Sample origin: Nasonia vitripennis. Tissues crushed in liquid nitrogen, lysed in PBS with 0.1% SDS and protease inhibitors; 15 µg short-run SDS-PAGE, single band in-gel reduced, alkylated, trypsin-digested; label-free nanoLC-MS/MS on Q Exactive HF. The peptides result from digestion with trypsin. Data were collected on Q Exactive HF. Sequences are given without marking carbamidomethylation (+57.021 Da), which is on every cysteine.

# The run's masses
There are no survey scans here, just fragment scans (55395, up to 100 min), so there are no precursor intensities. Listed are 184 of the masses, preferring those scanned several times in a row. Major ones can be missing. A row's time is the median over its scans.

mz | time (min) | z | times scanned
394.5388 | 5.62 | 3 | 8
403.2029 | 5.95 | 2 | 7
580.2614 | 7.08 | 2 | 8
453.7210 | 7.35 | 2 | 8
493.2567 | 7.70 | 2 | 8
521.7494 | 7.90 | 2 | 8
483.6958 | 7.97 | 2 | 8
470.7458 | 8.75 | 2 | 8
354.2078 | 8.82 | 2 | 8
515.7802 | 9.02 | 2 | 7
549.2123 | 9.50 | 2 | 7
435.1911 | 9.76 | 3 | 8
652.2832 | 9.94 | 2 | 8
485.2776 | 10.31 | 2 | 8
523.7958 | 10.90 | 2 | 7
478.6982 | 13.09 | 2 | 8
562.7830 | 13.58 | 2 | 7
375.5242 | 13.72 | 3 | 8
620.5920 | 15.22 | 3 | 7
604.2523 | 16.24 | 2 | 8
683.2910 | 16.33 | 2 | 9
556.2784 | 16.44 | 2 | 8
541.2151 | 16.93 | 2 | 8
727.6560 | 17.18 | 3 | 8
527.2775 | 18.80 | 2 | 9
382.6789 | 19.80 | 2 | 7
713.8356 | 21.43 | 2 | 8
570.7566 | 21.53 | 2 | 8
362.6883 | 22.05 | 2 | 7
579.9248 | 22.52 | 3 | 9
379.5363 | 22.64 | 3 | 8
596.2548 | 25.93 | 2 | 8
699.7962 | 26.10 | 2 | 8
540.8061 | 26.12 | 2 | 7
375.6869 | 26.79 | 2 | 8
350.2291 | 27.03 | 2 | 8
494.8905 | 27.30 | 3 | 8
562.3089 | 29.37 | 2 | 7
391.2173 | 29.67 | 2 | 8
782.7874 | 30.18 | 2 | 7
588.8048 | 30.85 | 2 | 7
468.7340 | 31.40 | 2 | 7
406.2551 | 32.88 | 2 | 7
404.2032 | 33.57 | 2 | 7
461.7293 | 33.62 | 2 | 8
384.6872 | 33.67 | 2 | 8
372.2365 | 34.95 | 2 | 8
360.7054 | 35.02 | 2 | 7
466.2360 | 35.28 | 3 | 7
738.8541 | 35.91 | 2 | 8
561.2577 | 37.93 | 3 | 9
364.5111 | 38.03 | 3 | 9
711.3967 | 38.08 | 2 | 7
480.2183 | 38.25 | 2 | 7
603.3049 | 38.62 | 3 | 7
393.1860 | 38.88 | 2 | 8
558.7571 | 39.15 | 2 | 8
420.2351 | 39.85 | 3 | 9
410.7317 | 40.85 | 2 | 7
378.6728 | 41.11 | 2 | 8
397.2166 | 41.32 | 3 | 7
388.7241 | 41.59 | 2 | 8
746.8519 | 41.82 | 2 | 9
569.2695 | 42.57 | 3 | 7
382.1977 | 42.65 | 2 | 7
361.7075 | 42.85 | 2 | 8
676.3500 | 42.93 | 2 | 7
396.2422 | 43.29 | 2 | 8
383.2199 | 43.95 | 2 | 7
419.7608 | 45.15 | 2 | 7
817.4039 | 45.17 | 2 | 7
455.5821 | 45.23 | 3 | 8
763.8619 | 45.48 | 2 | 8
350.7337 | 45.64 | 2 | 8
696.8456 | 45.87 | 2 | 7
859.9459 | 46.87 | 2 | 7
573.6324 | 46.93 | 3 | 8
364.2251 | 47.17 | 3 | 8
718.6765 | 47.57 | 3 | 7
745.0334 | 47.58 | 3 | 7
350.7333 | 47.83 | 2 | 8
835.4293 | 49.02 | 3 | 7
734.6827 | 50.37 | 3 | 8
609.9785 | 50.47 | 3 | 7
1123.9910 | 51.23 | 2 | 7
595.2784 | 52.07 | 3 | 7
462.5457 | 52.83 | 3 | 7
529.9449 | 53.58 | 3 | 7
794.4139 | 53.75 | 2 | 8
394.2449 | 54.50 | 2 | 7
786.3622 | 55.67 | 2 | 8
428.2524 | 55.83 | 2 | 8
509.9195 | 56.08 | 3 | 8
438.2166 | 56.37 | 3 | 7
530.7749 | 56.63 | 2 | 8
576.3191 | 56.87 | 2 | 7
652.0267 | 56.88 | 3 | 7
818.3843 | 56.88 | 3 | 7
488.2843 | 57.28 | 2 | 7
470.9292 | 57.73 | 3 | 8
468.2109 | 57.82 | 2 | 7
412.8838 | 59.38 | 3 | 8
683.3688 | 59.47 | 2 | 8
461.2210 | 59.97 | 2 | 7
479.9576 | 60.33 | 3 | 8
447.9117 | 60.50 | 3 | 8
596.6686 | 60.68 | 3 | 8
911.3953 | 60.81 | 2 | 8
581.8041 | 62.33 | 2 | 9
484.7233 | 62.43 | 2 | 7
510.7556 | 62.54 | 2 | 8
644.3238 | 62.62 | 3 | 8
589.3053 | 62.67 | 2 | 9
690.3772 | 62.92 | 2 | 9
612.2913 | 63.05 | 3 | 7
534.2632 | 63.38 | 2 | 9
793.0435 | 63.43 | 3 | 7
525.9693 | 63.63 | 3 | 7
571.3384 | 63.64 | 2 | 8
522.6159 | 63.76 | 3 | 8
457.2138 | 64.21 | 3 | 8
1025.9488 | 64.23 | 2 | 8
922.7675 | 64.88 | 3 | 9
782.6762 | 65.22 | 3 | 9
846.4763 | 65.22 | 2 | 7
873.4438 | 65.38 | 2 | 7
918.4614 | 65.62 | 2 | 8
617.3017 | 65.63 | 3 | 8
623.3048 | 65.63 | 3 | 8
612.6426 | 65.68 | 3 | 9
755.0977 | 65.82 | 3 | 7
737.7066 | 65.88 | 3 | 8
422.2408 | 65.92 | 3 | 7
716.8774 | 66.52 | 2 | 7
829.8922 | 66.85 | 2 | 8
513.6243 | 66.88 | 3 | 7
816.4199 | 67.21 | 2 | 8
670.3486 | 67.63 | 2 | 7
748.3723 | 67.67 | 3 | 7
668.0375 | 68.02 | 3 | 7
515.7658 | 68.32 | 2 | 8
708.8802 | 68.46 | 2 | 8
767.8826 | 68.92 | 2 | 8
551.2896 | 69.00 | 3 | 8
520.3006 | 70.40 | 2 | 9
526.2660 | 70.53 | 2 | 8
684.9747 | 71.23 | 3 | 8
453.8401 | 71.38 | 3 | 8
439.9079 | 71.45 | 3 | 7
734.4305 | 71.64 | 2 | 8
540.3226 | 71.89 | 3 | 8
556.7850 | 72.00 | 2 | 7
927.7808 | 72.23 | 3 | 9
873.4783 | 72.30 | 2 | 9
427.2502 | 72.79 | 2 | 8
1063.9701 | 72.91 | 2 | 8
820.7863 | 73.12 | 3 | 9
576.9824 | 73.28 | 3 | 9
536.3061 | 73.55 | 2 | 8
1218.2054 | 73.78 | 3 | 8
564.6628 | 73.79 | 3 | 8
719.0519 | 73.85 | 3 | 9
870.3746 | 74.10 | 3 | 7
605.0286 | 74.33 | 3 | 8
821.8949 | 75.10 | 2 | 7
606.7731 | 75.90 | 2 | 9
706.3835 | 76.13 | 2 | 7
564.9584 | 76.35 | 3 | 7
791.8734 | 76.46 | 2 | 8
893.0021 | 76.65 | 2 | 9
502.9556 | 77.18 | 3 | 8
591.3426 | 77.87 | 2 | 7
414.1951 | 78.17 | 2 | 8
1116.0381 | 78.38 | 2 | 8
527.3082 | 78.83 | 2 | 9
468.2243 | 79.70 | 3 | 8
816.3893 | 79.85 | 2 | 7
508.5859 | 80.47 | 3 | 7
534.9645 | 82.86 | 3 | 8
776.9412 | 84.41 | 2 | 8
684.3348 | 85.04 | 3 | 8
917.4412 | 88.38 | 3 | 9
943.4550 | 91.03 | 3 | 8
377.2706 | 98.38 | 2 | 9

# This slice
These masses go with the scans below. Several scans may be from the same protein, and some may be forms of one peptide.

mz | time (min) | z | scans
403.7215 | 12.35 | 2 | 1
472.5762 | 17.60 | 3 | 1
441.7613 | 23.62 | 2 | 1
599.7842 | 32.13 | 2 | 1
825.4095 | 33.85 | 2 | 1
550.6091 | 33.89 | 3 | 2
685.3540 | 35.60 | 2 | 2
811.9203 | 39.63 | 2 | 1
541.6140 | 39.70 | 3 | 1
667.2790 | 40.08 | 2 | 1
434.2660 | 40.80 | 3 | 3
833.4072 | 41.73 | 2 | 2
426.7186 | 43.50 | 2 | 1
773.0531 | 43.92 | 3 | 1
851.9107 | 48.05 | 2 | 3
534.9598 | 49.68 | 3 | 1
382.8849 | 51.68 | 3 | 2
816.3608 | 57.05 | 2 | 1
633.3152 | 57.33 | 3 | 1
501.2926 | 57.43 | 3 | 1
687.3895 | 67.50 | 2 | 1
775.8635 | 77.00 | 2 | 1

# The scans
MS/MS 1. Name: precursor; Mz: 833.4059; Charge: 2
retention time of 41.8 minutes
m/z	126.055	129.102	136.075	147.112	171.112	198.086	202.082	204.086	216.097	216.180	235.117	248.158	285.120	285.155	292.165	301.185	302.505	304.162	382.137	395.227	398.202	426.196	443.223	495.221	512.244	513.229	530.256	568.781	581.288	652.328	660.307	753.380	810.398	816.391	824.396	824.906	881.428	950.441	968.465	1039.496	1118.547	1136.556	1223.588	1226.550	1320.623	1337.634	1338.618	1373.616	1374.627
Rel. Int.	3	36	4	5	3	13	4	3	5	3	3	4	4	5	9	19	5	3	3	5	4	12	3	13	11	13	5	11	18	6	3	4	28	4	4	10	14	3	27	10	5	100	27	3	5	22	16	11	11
Peak annotations: 147.112 (y1 +K); 248.158 (y2 +T); 395.227 (y3 +F); 581.288 (y5 +GE); 652.328 (y6 +A); 753.380 (y7 +T); 810.398 (y8 +G); 881.428 (y9 +A); 968.465 (y10 +S); 1039.496 (y11 +A); 1136.556 (y12 +P); 568.781 (y12(2+)); 1223.588 (y13 +S); 1337.634 (y14 +N); 216.097 (b3 +GTG); 443.223 (b5 +LN); 530.256 (b6 +S); 129.102 (y1-18); 1118.547 (y12-18); 660.307 (y14-18(2+)); 198.086 (b3-18); 426.196 (b5-17); 512.244 (b6-18); 513.229 (b6-17); 824.396 (p-18(2+)); 171.112 (int(GL)); 202.082 (int(NS)); 285.155 (int(GLN))
Top candidate: GTGLNSPASAGTAGEFTK
Chance of being right: 0.99
Close rivals: none close

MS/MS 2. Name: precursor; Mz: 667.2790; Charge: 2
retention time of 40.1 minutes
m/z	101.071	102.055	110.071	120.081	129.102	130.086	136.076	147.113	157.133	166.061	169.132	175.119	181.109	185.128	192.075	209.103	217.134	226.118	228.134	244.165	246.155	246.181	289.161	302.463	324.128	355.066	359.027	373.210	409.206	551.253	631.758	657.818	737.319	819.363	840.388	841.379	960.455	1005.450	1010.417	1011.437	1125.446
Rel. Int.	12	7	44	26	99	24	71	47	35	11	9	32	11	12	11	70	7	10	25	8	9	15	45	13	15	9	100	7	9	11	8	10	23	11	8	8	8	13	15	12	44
Peak annotations: 175.119 (y1 +R); 289.161 (y2 +N); 551.253 (y4 +FD); 737.319 (y6 +AD); 1010.417 (y8 +SW); 1125.446 (y9 +D); 631.758 (y10(2+) +H); 209.103 (b2 +AH); 324.128 (b3 +D); 181.109 (a2); 110.071 (immonium H); 120.081 (immonium F)
Top candidate: AHDSWADFDNR
Chance of being right: 0.99
Close rivals: none close

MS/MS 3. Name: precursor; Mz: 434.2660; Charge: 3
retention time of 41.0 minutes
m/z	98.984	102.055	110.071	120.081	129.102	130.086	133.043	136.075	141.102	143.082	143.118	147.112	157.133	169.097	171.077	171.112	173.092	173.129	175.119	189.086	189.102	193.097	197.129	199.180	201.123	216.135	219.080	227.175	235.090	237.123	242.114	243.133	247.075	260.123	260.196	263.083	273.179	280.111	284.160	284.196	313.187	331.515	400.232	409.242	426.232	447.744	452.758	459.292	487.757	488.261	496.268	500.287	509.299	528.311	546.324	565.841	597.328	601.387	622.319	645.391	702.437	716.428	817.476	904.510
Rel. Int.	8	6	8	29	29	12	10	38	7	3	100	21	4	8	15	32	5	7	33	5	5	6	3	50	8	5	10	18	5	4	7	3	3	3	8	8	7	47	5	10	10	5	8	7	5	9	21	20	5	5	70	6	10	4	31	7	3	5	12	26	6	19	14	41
Peak annotations: 147.112 (y1 +K); 459.292 (y4 +PSK); 546.324 (y5 +S); 645.391 (y6 +V); 716.428 (y7 +A); 817.476 (y8 +T); 409.242 (y8(2+)); 904.510 (y9 +S); 452.758 (y9(2+)); 509.299 (y10(2+) +L); 565.841 (y11(2+) +L); 171.112 (b2 +GL); 284.196 (b3 +L); 129.102 (y1-18); 130.086 (y1-17); 528.311 (y5-18); 400.232 (y8-18(2+)); 143.118 (a2); 171.077 (int(ST-18)); 173.092 (int(TA)); 173.129 (int(LS-28)); 189.086 (int(ST)); 199.180 (int(LL-28)); 201.123 (int(LS)); 216.135 (int(SK)); 227.175 (int(LL)); 242.114 (int(STA-18)); 260.123 (int(STA)); 284.160 (int(VSP)); 313.187 (int(PSK))
Top candidate: GLLLSTAVSPSKK
Chance of being right: 0.99
Close rivals: none close

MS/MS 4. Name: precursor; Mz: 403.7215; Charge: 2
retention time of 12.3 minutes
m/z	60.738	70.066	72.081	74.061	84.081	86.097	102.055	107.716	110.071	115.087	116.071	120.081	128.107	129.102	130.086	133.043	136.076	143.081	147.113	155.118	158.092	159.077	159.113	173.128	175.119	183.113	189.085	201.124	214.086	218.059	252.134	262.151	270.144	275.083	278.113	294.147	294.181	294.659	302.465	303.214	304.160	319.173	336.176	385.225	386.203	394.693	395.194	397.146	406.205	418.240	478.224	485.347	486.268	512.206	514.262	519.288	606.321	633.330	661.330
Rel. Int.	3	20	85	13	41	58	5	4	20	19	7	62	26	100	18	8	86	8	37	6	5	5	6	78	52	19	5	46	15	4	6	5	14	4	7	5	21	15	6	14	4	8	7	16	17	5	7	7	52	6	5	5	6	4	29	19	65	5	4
Peak annotations: 175.119 (y1 +R); 262.151 (y2 +S); 319.173 (y3 +G); 406.205 (y4 +S); 519.288 (y5 +I); 606.321 (y6 +S); 201.124 (b2 +VT); 158.092 (y1-17); 294.659 (y6-18(2+)); 183.113 (b2-18); 270.144 (b3-18); 173.128 (a2); 72.081 (immonium V); 74.061 (immonium T); 86.097 (immonium L/I)
Top candidate: VTSISGSR
Chance of being right: 0.99
Close rivals: none close

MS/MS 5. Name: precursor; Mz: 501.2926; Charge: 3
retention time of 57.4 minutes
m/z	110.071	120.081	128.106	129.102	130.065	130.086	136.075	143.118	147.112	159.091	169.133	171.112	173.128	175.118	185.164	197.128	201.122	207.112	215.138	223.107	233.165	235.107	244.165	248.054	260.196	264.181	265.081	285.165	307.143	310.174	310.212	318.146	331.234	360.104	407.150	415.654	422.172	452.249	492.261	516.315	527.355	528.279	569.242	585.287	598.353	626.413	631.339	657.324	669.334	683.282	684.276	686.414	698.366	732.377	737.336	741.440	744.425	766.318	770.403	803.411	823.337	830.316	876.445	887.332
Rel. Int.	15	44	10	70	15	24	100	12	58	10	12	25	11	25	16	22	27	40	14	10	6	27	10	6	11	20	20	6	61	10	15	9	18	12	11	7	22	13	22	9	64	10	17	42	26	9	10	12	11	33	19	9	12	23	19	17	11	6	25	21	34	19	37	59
Peak annotations: 147.112 (y1 +K); 331.234 (y3 +LA); 527.355 (y5 +PV); 264.181 (y5(2+)); 741.440 (y7 +DV); 598.353 (b6); 876.445 (b8 +YD); 129.102 (y1-18); 130.086 (y1-17); 201.122 (y2-17); 169.133 (b3-18(2+)); 528.279 (b10-17(2+)); 310.212 (int(PVL)); 136.075 (immonium Y)
Top candidate: KIIDAGYDVPVLAK
Chance of being right: 0.90
Close rivals: none close

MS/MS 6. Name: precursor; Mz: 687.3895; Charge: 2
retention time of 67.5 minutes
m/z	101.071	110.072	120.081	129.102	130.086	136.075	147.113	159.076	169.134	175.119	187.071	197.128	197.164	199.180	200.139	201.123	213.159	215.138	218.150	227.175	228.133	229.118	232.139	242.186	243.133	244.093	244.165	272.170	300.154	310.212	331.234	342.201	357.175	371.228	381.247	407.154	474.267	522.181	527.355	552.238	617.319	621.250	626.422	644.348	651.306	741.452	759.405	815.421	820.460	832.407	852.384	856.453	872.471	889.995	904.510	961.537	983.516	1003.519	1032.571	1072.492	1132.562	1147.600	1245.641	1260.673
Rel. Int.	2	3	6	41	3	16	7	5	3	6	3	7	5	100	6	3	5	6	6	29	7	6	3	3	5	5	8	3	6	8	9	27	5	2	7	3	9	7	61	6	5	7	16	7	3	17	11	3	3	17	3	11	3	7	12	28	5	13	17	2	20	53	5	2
Against scan 5, this peptide measures about 128.09 Da lighter. The peaks in common include scan 5's y1, y3, y5 and y7.
Peak annotations: 147.113 (y1 +K); 218.150 (y2 +A); 331.234 (y3 +L); 527.355 (y5 +PV); 626.422 (y6 +V); 741.452 (y7 +D); 371.228 (y7(2+)); 904.510 (y8 +Y); 961.537 (y9 +G); 1032.571 (y10 +A); 1147.600 (y11 +D); 1260.673 (y12 +I); 227.175 (b2 +II); 342.201 (b3 +D); 129.102 (y1-18); 130.086 (y1-17); 200.139 (y2-18); 201.123 (y2-17); 199.180 (a2); 159.076 (int(DA-28)); 169.134 (int(VP-28)); 187.071 (int(DA)); 197.128 (int(VP)); 213.159 (int(VL)); 229.118 (int(ID)); 244.093 (int(DAG)); 300.154 (int(IDA)); 310.212 (int(PVL)); 357.175 (int(IDAG)); 381.247 (int(PVLA)); 407.154 (int(DAGY)); 136.075 (immonium Y)
Top candidate: IIDAGYDVPVLAK
Chance of being right: 0.99
Close rivals: none close
Apparently also in the isolation window: KIEFGLPDLEGR, 2+, precursor 687.38. Ions: 175.119 (y1); 232.139 (y2); 242.186 (b2); 474.267 (y4); 856.453 (y8); 1003.519 (y9); 1132.562 (y10); 1245.641 (y11)

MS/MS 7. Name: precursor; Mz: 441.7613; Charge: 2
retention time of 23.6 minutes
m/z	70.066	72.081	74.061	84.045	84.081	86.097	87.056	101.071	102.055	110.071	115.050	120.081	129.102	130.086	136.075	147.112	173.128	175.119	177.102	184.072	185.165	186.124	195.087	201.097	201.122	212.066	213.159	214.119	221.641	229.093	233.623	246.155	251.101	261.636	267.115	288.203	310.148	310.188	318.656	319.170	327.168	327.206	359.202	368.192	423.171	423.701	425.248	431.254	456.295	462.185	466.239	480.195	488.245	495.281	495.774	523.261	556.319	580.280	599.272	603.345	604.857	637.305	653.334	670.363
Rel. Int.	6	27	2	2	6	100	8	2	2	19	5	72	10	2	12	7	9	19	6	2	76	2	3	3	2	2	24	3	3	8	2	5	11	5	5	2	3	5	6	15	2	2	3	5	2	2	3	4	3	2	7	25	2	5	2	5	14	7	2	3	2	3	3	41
Peak annotations: 175.119 (y1 +R); 246.155 (y2 +A); 221.641 (y4(2+) +PV); 556.319 (y5 +N); 670.363 (y6 +N); 213.159 (b2 +LV); 327.206 (b3 +N); 425.248 (y4-17); 653.334 (y6-17); 327.168 (y6-17(2+)); 185.165 (a2); 186.124 (int(VN-28)); 201.097 (int(NN-28)); 214.119 (int(VN)); 229.093 (int(NN)); 70.066 (immonium P); 72.081 (immonium V); 86.097 (immonium L/I); 87.056 (immonium N)
Top candidate: LVNNPVAR
Chance of being right: 0.99
Close rivals: none close
Apparently also in the isolation window: HGGGGGGFGGGGFGSR, 3+, precursor 440.87. Ions: 195.087 (b2); 319.170 (y3); 423.171 (b6); 466.239 (y4); 480.195 (b7); 523.261 (y5); 580.280 (y6); 637.305 (y7)

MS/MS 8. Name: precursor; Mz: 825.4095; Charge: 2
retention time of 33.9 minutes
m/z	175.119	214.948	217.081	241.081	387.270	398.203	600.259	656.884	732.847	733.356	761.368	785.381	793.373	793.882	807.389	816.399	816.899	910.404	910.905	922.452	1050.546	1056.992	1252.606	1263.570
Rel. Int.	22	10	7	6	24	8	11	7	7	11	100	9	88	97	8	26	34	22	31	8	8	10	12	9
Peak annotations: 175.119 (y1 +R); 387.270 (y3 +LV); 922.452 (y8); 1050.546 (y9 +K); 1252.606 (y11 +SD); 732.847 (y13(2+) +PD); 761.368 (y14(2+) +G); 398.203 (b4); 600.259 (b6 +SD); 1263.570 (b12); 816.399 (p-18(2+)); 816.899 (p-17(2+)); 733.356 (y13(2+) 13C)
Top candidate: KGPDSDKEGFSDLVR
Chance of being right: 0.99
Close rivals: none close

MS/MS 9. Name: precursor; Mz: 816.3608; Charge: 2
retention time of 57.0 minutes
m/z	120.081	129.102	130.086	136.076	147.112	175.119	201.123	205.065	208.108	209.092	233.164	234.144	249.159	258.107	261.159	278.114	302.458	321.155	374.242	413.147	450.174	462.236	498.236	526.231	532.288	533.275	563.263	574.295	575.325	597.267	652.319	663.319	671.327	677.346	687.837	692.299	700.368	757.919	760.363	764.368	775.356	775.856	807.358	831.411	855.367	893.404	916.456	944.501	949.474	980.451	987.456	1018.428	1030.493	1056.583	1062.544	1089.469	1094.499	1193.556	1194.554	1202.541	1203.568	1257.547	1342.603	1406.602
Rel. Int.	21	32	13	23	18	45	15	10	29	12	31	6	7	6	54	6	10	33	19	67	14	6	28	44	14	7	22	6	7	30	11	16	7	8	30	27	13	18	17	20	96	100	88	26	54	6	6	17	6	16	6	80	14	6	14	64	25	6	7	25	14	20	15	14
Peak annotations: 175.119 (y1 +R); 450.174 (y3 +CD); 563.263 (y4 +I); 692.299 (y5 +E); 855.367 (y6 +Y); 1018.428 (y7 +Y); 1089.469 (y8 +A); 1202.541 (y9 +L); 1406.602 (y11 +GM[+15.9949]); 1342.603 (b11); 208.108 (b2-18); 209.092 (b2-17); 413.147 (b4-17); 526.231 (b5-17); 597.267 (b6-17); 807.358 (p-18(2+)); 205.065 (int(GM[+15.9949])); 136.076 (immonium Y)
Top candidate: QPGM[+15.9949]LAYYEICDR
Chance of being right: 0.99
Close rivals: none close

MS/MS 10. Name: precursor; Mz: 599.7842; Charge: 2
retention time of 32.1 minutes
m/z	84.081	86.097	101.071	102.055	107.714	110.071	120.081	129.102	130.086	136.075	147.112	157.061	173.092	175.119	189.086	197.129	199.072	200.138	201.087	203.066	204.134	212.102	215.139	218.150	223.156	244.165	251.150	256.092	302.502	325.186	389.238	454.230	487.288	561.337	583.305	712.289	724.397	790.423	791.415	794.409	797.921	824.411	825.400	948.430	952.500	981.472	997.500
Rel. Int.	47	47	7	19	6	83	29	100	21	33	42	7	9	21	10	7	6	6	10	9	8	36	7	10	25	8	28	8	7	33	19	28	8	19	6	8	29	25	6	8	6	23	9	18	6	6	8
Peak annotations: 147.112 (y1 +K); 218.150 (y2 +A); 487.288 (y5 +PTA); 948.430 (y8 +CDW); 251.150 (b2 +HL); 712.289 (b5 +CDW); 129.102 (y1-18); 130.086 (y1-17); 200.138 (y2-18); 223.156 (a2); 84.081 (immonium K-17); 86.097 (immonium L/I); 110.071 (immonium H)
Top candidate: HLCDWPTAAK
Chance of being right: 0.90
Close rivals: none close

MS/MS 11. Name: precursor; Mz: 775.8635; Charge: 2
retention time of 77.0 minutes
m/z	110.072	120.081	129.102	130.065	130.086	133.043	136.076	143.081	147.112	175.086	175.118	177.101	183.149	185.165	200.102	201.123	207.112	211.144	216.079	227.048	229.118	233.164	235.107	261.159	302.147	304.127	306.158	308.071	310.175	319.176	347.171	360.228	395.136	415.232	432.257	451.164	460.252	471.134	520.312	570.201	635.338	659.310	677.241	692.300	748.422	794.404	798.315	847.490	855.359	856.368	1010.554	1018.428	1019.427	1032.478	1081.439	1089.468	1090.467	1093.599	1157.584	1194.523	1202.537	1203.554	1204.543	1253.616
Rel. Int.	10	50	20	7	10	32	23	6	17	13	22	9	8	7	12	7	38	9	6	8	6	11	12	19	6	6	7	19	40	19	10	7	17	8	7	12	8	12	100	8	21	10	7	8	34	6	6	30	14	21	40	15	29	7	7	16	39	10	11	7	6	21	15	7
Peak annotations: 175.118 (y1 +R); 692.300 (y5); 855.359 (y6 +Y); 1018.428 (y7 +Y); 1089.468 (y8 +A); 1202.537 (y9 +L); 143.081 (b2 +AA); 200.102 (b3 +G); 347.171 (b4 +F); 460.252 (b5 +L); 319.176 (a4); 432.257 (a5); 120.081 (immonium F); 133.043 (immonium C(cam)); 136.076 (immonium Y); 856.368 (y6 13C); 1019.427 (y7 13C); 1090.467 (y8 13C)
Top candidate: AAGFLAYYEICDR isolated at M+2
Chance of being right: 0.98
Close rivals: none close

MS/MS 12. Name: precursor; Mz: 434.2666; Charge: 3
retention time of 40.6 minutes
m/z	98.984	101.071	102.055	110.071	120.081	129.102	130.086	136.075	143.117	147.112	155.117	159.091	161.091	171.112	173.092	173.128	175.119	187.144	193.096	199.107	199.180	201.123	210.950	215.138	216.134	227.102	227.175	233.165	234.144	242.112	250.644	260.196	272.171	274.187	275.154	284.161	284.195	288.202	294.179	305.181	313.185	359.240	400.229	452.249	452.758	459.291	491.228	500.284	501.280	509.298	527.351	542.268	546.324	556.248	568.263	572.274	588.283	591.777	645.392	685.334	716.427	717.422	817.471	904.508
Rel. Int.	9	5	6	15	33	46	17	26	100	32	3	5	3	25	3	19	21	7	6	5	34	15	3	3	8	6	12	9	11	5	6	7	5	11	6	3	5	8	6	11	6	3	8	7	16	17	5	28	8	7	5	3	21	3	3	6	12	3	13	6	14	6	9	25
The same precursor as scan 3 and at about the same time. Shared peaks include scan 3's y4, y5, y6, y7, y8, y9, y9(2+) and y10(2+).
Peak annotations: 147.112 (y1 +K); 459.291 (y4 +PSK); 546.324 (y5 +S); 645.392 (y6 +V); 716.427 (y7 +A); 817.471 (y8 +T); 904.508 (y9 +S); 452.758 (y9(2+)); 509.298 (y10(2+) +L); 171.112 (b2 +GL); 284.195 (b3 +L); 129.102 (y1-18); 130.086 (y1-17); 143.117 (a2); 284.161 (int(VSP)); 313.185 (int(PSK))
Top candidate: GLLLSTAVSPSKK
Chance of being right: 0.98
Close rivals: none close

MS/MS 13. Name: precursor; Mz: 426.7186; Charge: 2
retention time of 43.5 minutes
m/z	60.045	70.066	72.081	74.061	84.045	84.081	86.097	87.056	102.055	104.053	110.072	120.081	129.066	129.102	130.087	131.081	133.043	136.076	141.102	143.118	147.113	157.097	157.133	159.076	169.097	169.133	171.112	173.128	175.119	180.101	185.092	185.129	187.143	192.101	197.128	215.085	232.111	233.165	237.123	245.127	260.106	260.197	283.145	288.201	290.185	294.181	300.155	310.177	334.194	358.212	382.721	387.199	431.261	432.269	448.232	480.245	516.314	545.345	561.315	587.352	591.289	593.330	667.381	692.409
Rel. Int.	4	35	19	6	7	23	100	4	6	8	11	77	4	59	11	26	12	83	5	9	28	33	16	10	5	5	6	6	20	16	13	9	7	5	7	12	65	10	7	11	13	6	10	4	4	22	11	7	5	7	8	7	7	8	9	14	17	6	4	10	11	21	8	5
Peak annotations: 147.113 (y1 +K); 294.181 (y2 +F); 480.245 (y4 +GE); 593.330 (y5 +L); 260.106 (b2 +CV); 129.102 (y1-18); 130.087 (y1-17); 133.043 (a1); 232.111 (a2); 300.155 (int(LGE)); 72.081 (immonium V); 84.045 (immonium E-18); 84.081 (immonium K-17); 86.097 (immonium L/I); 102.055 (immonium E); 120.081 (immonium F)
Top candidate: CVLGEFK
Chance of being right: 0.98
Close rivals: none close

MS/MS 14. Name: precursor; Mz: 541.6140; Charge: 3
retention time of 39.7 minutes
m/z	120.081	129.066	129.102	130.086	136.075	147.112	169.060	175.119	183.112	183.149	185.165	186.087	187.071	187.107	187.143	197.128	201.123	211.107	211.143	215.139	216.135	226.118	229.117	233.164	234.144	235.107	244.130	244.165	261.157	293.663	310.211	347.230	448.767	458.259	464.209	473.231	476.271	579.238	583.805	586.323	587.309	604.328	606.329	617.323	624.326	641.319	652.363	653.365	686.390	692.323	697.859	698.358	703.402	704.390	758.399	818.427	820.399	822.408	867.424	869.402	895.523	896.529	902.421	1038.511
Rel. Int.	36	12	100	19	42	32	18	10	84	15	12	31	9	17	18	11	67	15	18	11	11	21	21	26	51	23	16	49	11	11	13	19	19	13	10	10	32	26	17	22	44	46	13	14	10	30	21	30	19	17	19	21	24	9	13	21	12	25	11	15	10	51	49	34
Peak annotations: 147.112 (y1 +K); 234.144 (y2 +S); 347.230 (y3 +I); 476.271 (y4 +E); 604.328 (y5 +Q); 703.402 (y6 +V); 818.427 (y7 +D); 1038.511 (y9 +GY); 583.805 (y10(2+) +K); 641.319 (y11(2+) +D); 697.859 (y12(2+) +I); 229.117 (b2 +EV); 129.102 (y1-18); 130.086 (y1-17); 216.135 (y2-18); 458.259 (y4-18); 586.323 (y5-18); 587.309 (y5-17); 293.663 (y5-18(2+)); 211.107 (b2-18); 624.326 (b6-18); 902.421 (b8-18); 201.123 (a2); 244.130 (int(DK)); 136.075 (immonium Y); 698.358 (y12(2+) 13C)
Top candidate: EVIDKGYDVQEISK
Chance of being right: 0.99
Close rivals: none close

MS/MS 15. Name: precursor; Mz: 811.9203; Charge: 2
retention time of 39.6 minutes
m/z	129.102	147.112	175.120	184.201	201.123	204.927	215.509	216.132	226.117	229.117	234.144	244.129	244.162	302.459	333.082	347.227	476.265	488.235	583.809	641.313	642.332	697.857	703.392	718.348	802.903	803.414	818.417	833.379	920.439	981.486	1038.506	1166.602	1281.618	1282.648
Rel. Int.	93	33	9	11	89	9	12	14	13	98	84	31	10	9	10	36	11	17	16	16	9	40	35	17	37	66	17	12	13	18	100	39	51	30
Same neutral mass as scan 14, at another charge and at about the same time. Shared peaks include that scan's y3, y4, y6, y7, y9, y10(2+), y11(2+) and y12(2+).
Peak annotations: 147.112 (y1 +K); 234.144 (y2 +S); 347.227 (y3 +I); 476.265 (y4 +E); 703.392 (y6 +VQ); 818.417 (y7 +D); 981.486 (y8 +Y); 1038.506 (y9 +G); 1166.602 (y10 +K); 583.809 (y10(2+)); 1281.618 (y11 +D); 641.313 (y11(2+)); 697.857 (y12(2+) +I); 229.117 (b2 +EV); 920.439 (b8); 129.102 (y1-18); 216.132 (y2-18); 201.123 (a2); 802.903 (p-18(2+)); 244.129 (int(DK))
Top candidate: EVIDKGYDVQEISK
Chance of being right: 0.99
Close rivals: none close

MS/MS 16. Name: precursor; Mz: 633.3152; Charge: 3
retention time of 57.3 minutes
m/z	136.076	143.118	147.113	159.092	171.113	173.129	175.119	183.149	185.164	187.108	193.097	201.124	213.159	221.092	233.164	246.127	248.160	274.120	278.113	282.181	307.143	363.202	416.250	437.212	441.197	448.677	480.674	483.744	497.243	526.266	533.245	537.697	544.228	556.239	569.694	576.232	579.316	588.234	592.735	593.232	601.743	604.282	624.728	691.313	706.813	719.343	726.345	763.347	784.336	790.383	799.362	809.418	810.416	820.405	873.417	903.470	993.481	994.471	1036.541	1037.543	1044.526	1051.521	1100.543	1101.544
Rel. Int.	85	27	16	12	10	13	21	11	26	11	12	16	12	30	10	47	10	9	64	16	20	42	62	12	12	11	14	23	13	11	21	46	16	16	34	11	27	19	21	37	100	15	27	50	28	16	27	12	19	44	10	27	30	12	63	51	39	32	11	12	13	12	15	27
Peak annotations: 175.119 (y1 +R); 533.245 (y4 +GWD); 604.282 (y5 +A); 691.313 (y6 +S); 790.383 (y7 +V); 903.470 (y8 +I); 784.336 (b7); 441.197 (b8(2+) +P); 994.471 (b9 +I); 159.092 (immonium W)
Top candidate: FSPNHSNPIIVSAGWDR isolated at M+1
Chance of being right: 0.90
Close rivals: none close

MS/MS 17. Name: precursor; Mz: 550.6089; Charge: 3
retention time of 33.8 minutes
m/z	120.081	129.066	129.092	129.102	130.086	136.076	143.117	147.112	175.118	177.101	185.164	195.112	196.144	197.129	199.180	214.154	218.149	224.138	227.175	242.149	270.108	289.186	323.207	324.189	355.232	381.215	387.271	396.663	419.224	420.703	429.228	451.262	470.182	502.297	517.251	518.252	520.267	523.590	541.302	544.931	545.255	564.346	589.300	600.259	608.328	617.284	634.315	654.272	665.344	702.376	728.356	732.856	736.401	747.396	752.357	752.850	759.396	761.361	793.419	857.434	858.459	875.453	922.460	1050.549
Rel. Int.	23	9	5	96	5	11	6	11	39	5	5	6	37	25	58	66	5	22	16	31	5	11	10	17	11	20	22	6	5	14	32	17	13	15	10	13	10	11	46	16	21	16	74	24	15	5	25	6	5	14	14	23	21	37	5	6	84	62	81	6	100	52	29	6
Same neutral mass as scan 8, at another charge and at about the same time. Shared peaks include that scan's b6, y1, y3, y8, y9, y13(2+) and y14(2+).
Peak annotations: 175.118 (y1 +R); 387.271 (y3 +LV); 502.297 (y4 +D); 736.401 (y6 +FS); 793.419 (y7 +G); 922.460 (y8 +E); 1050.549 (y9 +K); 732.856 (y13(2+)); 761.361 (y14(2+) +G); 600.259 (b6); 728.356 (b7 +K); 752.357 (y14-18(2+)); 752.850 (y14-17(2+)); 544.931 (p-17(3+)); 270.108 (int(GPD)); 120.081 (immonium F)
Top candidate: KGPDSDKEGFSDLVR
Chance of being right: 0.99
Close rivals: none close
Apparently also in the isolation window: QIVGIANDAAK, 2+, precursor 550.31. Ions: 147.112 (y1); 218.149 (y2); 242.149 (b2); 289.186 (y3); 518.252 (y5); 702.376 (y7); 759.396 (y8)

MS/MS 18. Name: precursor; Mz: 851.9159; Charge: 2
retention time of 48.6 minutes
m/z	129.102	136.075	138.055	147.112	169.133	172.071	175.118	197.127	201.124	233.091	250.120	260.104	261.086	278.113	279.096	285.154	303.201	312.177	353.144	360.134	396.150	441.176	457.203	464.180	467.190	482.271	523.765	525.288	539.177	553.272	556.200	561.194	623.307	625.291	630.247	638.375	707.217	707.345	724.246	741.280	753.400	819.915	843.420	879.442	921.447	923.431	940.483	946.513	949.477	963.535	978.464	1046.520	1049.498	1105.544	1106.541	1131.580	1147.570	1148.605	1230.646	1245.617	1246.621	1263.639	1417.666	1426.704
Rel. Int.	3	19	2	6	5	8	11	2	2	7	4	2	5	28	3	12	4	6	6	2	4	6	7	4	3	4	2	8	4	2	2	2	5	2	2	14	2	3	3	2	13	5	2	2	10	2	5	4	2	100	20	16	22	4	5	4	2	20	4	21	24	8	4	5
Peak annotations: 175.118 (y1 +R); 625.291 (y5); 921.447 (y9); 978.464 (y10 +G); 1049.498 (y11 +A); 1245.617 (y13 +PV); 623.307 (y13(2+)); 1417.666 (y15 +GD); 172.071 (b2 +NG); 285.154 (b3 +L); 457.203 (b5 +GD); 136.075 (immonium Y); 1246.621 (y13 13C)
Top candidate: NGLGDPVAGPGAAGEYTR isolated at M+1
Chance of being right: 0.90
Close rivals: none close

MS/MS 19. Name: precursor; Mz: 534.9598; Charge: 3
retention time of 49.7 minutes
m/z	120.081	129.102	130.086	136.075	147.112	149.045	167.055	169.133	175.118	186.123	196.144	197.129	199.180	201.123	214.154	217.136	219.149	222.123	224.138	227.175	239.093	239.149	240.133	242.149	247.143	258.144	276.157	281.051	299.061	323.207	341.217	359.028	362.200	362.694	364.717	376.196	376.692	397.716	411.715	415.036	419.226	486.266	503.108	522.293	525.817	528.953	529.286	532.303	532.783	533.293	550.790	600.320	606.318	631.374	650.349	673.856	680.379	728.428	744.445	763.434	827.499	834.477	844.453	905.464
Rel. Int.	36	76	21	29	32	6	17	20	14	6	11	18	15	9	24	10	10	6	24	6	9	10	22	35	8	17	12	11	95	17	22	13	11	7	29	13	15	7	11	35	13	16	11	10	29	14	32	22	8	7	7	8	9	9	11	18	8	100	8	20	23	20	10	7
Peak annotations: 147.112 (y1 +K); 276.157 (y2 +E); 522.293 (y4 +FV); 650.349 (y5 +Q); 763.434 (y6 +L); 834.477 (y7 +A); 486.266 (y8(2+) +H); 550.790 (y9(2+) +E); 600.320 (y10(2+) +V); 673.856 (y11(2+) +F); 129.102 (y1-18); 130.086 (y1-17); 258.144 (y2-18); 239.149 (b2-18); 240.133 (b2-17); 120.081 (b2-18(2+)); 376.196 (b6-18(2+)); 376.692 (b6-17(2+)); 411.715 (b7-18(2+)); 532.783 (b9-17(2+)); 606.318 (b10-17(2+)); 528.953 (p-18(3+)); 529.286 (p-17(3+))
Top candidate: QKFVEHALQFVEK
Chance of being right: 0.99
Close rivals: none close

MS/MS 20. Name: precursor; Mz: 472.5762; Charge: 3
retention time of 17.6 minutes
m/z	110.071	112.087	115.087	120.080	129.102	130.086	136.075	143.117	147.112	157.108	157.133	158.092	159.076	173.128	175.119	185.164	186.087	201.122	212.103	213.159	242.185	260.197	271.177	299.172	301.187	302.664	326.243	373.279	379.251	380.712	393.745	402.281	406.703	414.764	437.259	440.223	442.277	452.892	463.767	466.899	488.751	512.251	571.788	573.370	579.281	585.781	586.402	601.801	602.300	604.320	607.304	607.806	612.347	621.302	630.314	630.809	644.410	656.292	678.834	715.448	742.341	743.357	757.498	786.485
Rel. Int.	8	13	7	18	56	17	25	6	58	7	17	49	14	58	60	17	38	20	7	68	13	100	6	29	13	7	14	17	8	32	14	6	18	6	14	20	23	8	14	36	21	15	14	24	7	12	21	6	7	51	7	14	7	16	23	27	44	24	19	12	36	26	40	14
Peak annotations: 175.119 (y1 +R); 604.320 (y5); 302.664 (y5(2+)); 380.712 (y6(2+) +R); 488.751 (y8(2+) +TD); 601.801 (y10(2+) +PE); 630.314 (y11(2+) +G); 440.223 (b4); 656.292 (b6 +TD); 406.703 (b7(2+) +R); 512.251 (b9(2+) +PN); 585.781 (b10(2+) +F); 621.302 (b11(2+) +A); 157.108 (y1-18); 158.092 (y1-17); 212.103 (b4-17(2+)); 466.899 (p-17(3+)); 112.087 (immonium R-17); 120.080 (immonium F); 602.300 (y10(2+) 13C)
Top candidate: RGPETDRPNFAR
Chance of being right: 0.99
Close rivals: none close
Apparently also in the isolation window: ASAEALVKR, 2+, precursor 472.78. Ions: 159.076 (b2); 402.281 (y3); 586.402 (y5); 715.448 (y6); 786.485 (y7)

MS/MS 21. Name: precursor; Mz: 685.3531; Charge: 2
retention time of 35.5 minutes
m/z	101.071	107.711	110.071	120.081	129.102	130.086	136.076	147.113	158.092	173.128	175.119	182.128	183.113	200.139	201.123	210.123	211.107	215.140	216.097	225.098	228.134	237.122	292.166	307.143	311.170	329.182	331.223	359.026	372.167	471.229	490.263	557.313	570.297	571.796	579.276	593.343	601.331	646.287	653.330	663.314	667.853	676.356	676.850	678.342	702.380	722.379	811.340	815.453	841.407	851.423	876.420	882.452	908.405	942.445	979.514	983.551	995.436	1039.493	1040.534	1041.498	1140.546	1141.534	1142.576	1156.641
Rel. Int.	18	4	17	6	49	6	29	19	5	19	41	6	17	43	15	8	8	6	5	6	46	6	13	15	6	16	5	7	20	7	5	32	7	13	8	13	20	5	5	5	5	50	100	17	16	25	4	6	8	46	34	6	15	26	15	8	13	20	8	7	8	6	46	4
Peak annotations: 175.119 (y1 +R); 331.223 (y2 +R); 557.313 (y4 +PE); 372.167 (b3 +GWQ); 471.229 (b4 +V); 570.297 (b5 +V); 1039.493 (b9); 158.092 (y1-17); 882.452 (y7-17); 676.356 (p-18(2+)); 676.850 (p-17(2+)); 101.071 (immonium Q)
Top candidate: GWQVVQDPERR
Chance of being right: 0.55
Close rivals: QVYKEEASFIR - 0.25; anything else - 0.20
More than one sequence is compatible with the scan.
Apparently also in the isolation window: LTNGPALTPSAAAGK, 2+, precursor 684.88. Ions: 147.113 (y1); 215.140 (b2); 329.182 (b3); 601.331 (y7); 702.380 (y8); 983.551 (y11)

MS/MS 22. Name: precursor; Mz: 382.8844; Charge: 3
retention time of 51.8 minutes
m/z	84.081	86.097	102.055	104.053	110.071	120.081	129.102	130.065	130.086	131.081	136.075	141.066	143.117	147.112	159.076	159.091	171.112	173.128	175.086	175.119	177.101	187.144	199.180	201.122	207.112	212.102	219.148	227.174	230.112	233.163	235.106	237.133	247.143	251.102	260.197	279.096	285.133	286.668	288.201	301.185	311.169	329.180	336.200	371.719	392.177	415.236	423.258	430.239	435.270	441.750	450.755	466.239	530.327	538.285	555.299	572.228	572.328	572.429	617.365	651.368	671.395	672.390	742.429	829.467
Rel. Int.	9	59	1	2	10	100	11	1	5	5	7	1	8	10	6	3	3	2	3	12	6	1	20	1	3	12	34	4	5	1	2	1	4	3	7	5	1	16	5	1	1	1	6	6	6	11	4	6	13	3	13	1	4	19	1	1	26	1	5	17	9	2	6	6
Peak annotations: 175.119 (y1 +R); 288.201 (y2 +L); 435.270 (y3 +F); 572.328 (y4 +H); 286.668 (y4(2+)); 671.395 (y5 +V); 336.200 (y5(2+)); 742.429 (y6 +A); 371.719 (y6(2+)); 829.467 (y7 +S); 415.236 (y7(2+)); 450.755 (y8(2+) +A); 247.143 (b2 +FV); 555.299 (y4-17); 441.750 (y8-18(2+)); 219.148 (a2); 131.081 (int(AS-28)); 141.066 (int(AS-18)); 143.117 (int(VA-28)); 159.076 (int(AS)); 171.112 (int(VA)); 212.102 (int(ASA-18)); 230.112 (int(ASA)); 237.133 (int(VH)); 285.133 (int(HF)); 329.180 (int(VASA)); 86.097 (immonium L/I); 110.071 (immonium H); 120.081 (immonium F)
Top candidate: FVASAVHFLR
Chance of being right: 0.99
Close rivals: none close

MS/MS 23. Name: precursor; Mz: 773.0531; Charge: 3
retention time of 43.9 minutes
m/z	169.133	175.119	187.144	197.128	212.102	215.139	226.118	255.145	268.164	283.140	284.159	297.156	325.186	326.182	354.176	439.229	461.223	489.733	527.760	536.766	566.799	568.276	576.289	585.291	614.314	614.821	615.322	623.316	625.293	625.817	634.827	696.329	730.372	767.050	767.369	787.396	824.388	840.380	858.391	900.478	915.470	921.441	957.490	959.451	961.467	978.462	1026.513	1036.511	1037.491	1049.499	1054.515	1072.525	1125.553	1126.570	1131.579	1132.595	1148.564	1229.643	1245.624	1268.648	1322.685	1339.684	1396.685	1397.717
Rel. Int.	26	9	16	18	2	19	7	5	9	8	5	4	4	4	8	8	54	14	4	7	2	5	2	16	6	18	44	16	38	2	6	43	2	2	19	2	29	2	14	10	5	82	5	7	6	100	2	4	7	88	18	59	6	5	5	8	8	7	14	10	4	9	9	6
Peak annotations: 175.119 (y1 +R); 439.229 (y3 +YT); 568.276 (y4 +E); 625.293 (y5 +G); 696.329 (y6 +A); 767.369 (y7 +A); 824.388 (y8 +G); 921.441 (y9 +P); 461.223 (y9(2+)); 978.462 (y10 +G); 489.733 (y10(2+)); 1049.499 (y11 +A); 1148.564 (y12 +V); 1245.624 (y13 +P); 623.316 (y13(2+)); 215.139 (b2 +LT); 730.372 (b7); 787.396 (b8 +G); 900.478 (b9 +L); 957.490 (b10 +G); 1072.525 (b11 +D); 536.766 (b11(2+)); 585.291 (b12(2+) +P); 1268.648 (b13 +V); 634.827 (b13(2+)); 1339.684 (b14 +A); 614.314 (y13-18(2+)); 197.128 (b2-18); 284.159 (b3-18); 1054.515 (b11-18); 527.760 (b11-18(2+)); 576.289 (b12-18(2+)); 625.817 (b13-18(2+)); 187.144 (a2); 767.050 (p-18(3+)); 212.102 (int(GPG)); 226.118 (int(AGP)); 268.164 (int(PVA)); 283.140 (int(AGPG)); 297.156 (int(PGAA)); 325.186 (int(PVAG)); 354.176 (int(PGAAG))
Top candidate: LTSADKNGLGDPVAGPGAAGEYTR
Chance of being right: 0.99
Close rivals: none close

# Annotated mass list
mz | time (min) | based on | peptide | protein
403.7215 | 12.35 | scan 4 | VTSISGSR | Chitinase (A0A7M7QHC3)
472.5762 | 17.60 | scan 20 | RGPETDRPNFAR | Chitinase (A0A7M7QHC3)
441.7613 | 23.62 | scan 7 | LVNNPVAR | Chitinase (A0A7M7QHC3)
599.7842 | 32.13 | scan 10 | HLCDWPTAAK | Chitinase (A0A7M7QHC3)
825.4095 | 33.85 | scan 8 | KGPDSDKEGFSDLVR | Chitinase (A0A7M7QHC3)
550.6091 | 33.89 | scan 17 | KGPDSDKEGFSDLVR | Chitinase (A0A7M7QHC3)
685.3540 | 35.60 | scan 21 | GWQVVQDPERR (uncertain) | Chitinase (A0A7M7QHC3), if the peptide is right
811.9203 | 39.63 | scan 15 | EVIDKGYDVQEISK | Chitinase (A0A7M7QHC3)
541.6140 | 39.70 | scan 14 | EVIDKGYDVQEISK | Chitinase (A0A7M7QHC3)
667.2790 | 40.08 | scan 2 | AHDSWADFDNR | Chitinase (A0A7M7QHC3)
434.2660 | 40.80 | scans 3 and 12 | GLLLSTAVSPSKK | Chitinase (A0A7M7QHC3)
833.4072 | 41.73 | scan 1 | GTGLNSPASAGTAGEFTK | Chitinase (A0A7M7QHC3)
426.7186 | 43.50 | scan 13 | CVLGEFK | Chitinase (A0A7M7QHC3)
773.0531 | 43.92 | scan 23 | LTSADKNGLGDPVAGPGAAGEYTR | Chitinase (A0A7M7QHC3)
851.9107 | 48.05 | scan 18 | NGLGDPVAGPGAAGEYTR isolated at M+1 | Chitinase (A0A7M7QHC3)
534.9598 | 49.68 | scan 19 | QKFVEHALQFVEK | Chitinase (A0A7M7QHC3)
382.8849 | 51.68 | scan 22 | FVASAVHFLR | Chitinase (A0A7M7QHC3)
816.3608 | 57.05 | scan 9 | QPGM[+15.9949]LAYYEICDR | Chitinase (A0A7M7QHC3)
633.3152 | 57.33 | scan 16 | FSPNHSNPIIVSAGWDR isolated at M+1 | Small ribosomal subunit protein RACK1 (A0A7M7QRJ8)
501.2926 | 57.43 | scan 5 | KIIDAGYDVPVLAK | Chitinase (A0A7M7QHC3)
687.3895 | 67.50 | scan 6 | IIDAGYDVPVLAK | Chitinase (A0A7M7QHC3)
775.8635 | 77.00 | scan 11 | AAGFLAYYEICDR isolated at M+2 | Chitinase (A0A7M7QHC3)

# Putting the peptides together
- Scans 1, 2, 3, 4, 5, 6, 7, 8, 9, 10, 11, 12, 13, 14, 15, 17, 18, 19, 20, 22 and 23: 18 peptides of Chitinase (A0A7M7QHC3). These scans cover residues 276-283, 312-321, 344-355, 382-395, 464-500, 729-735, 750-759, 1030-1040, 1073-1093, 1115-1129, 1139-1164 and 1239-1269 of its 2321 residues. Scan 21 may belong here too.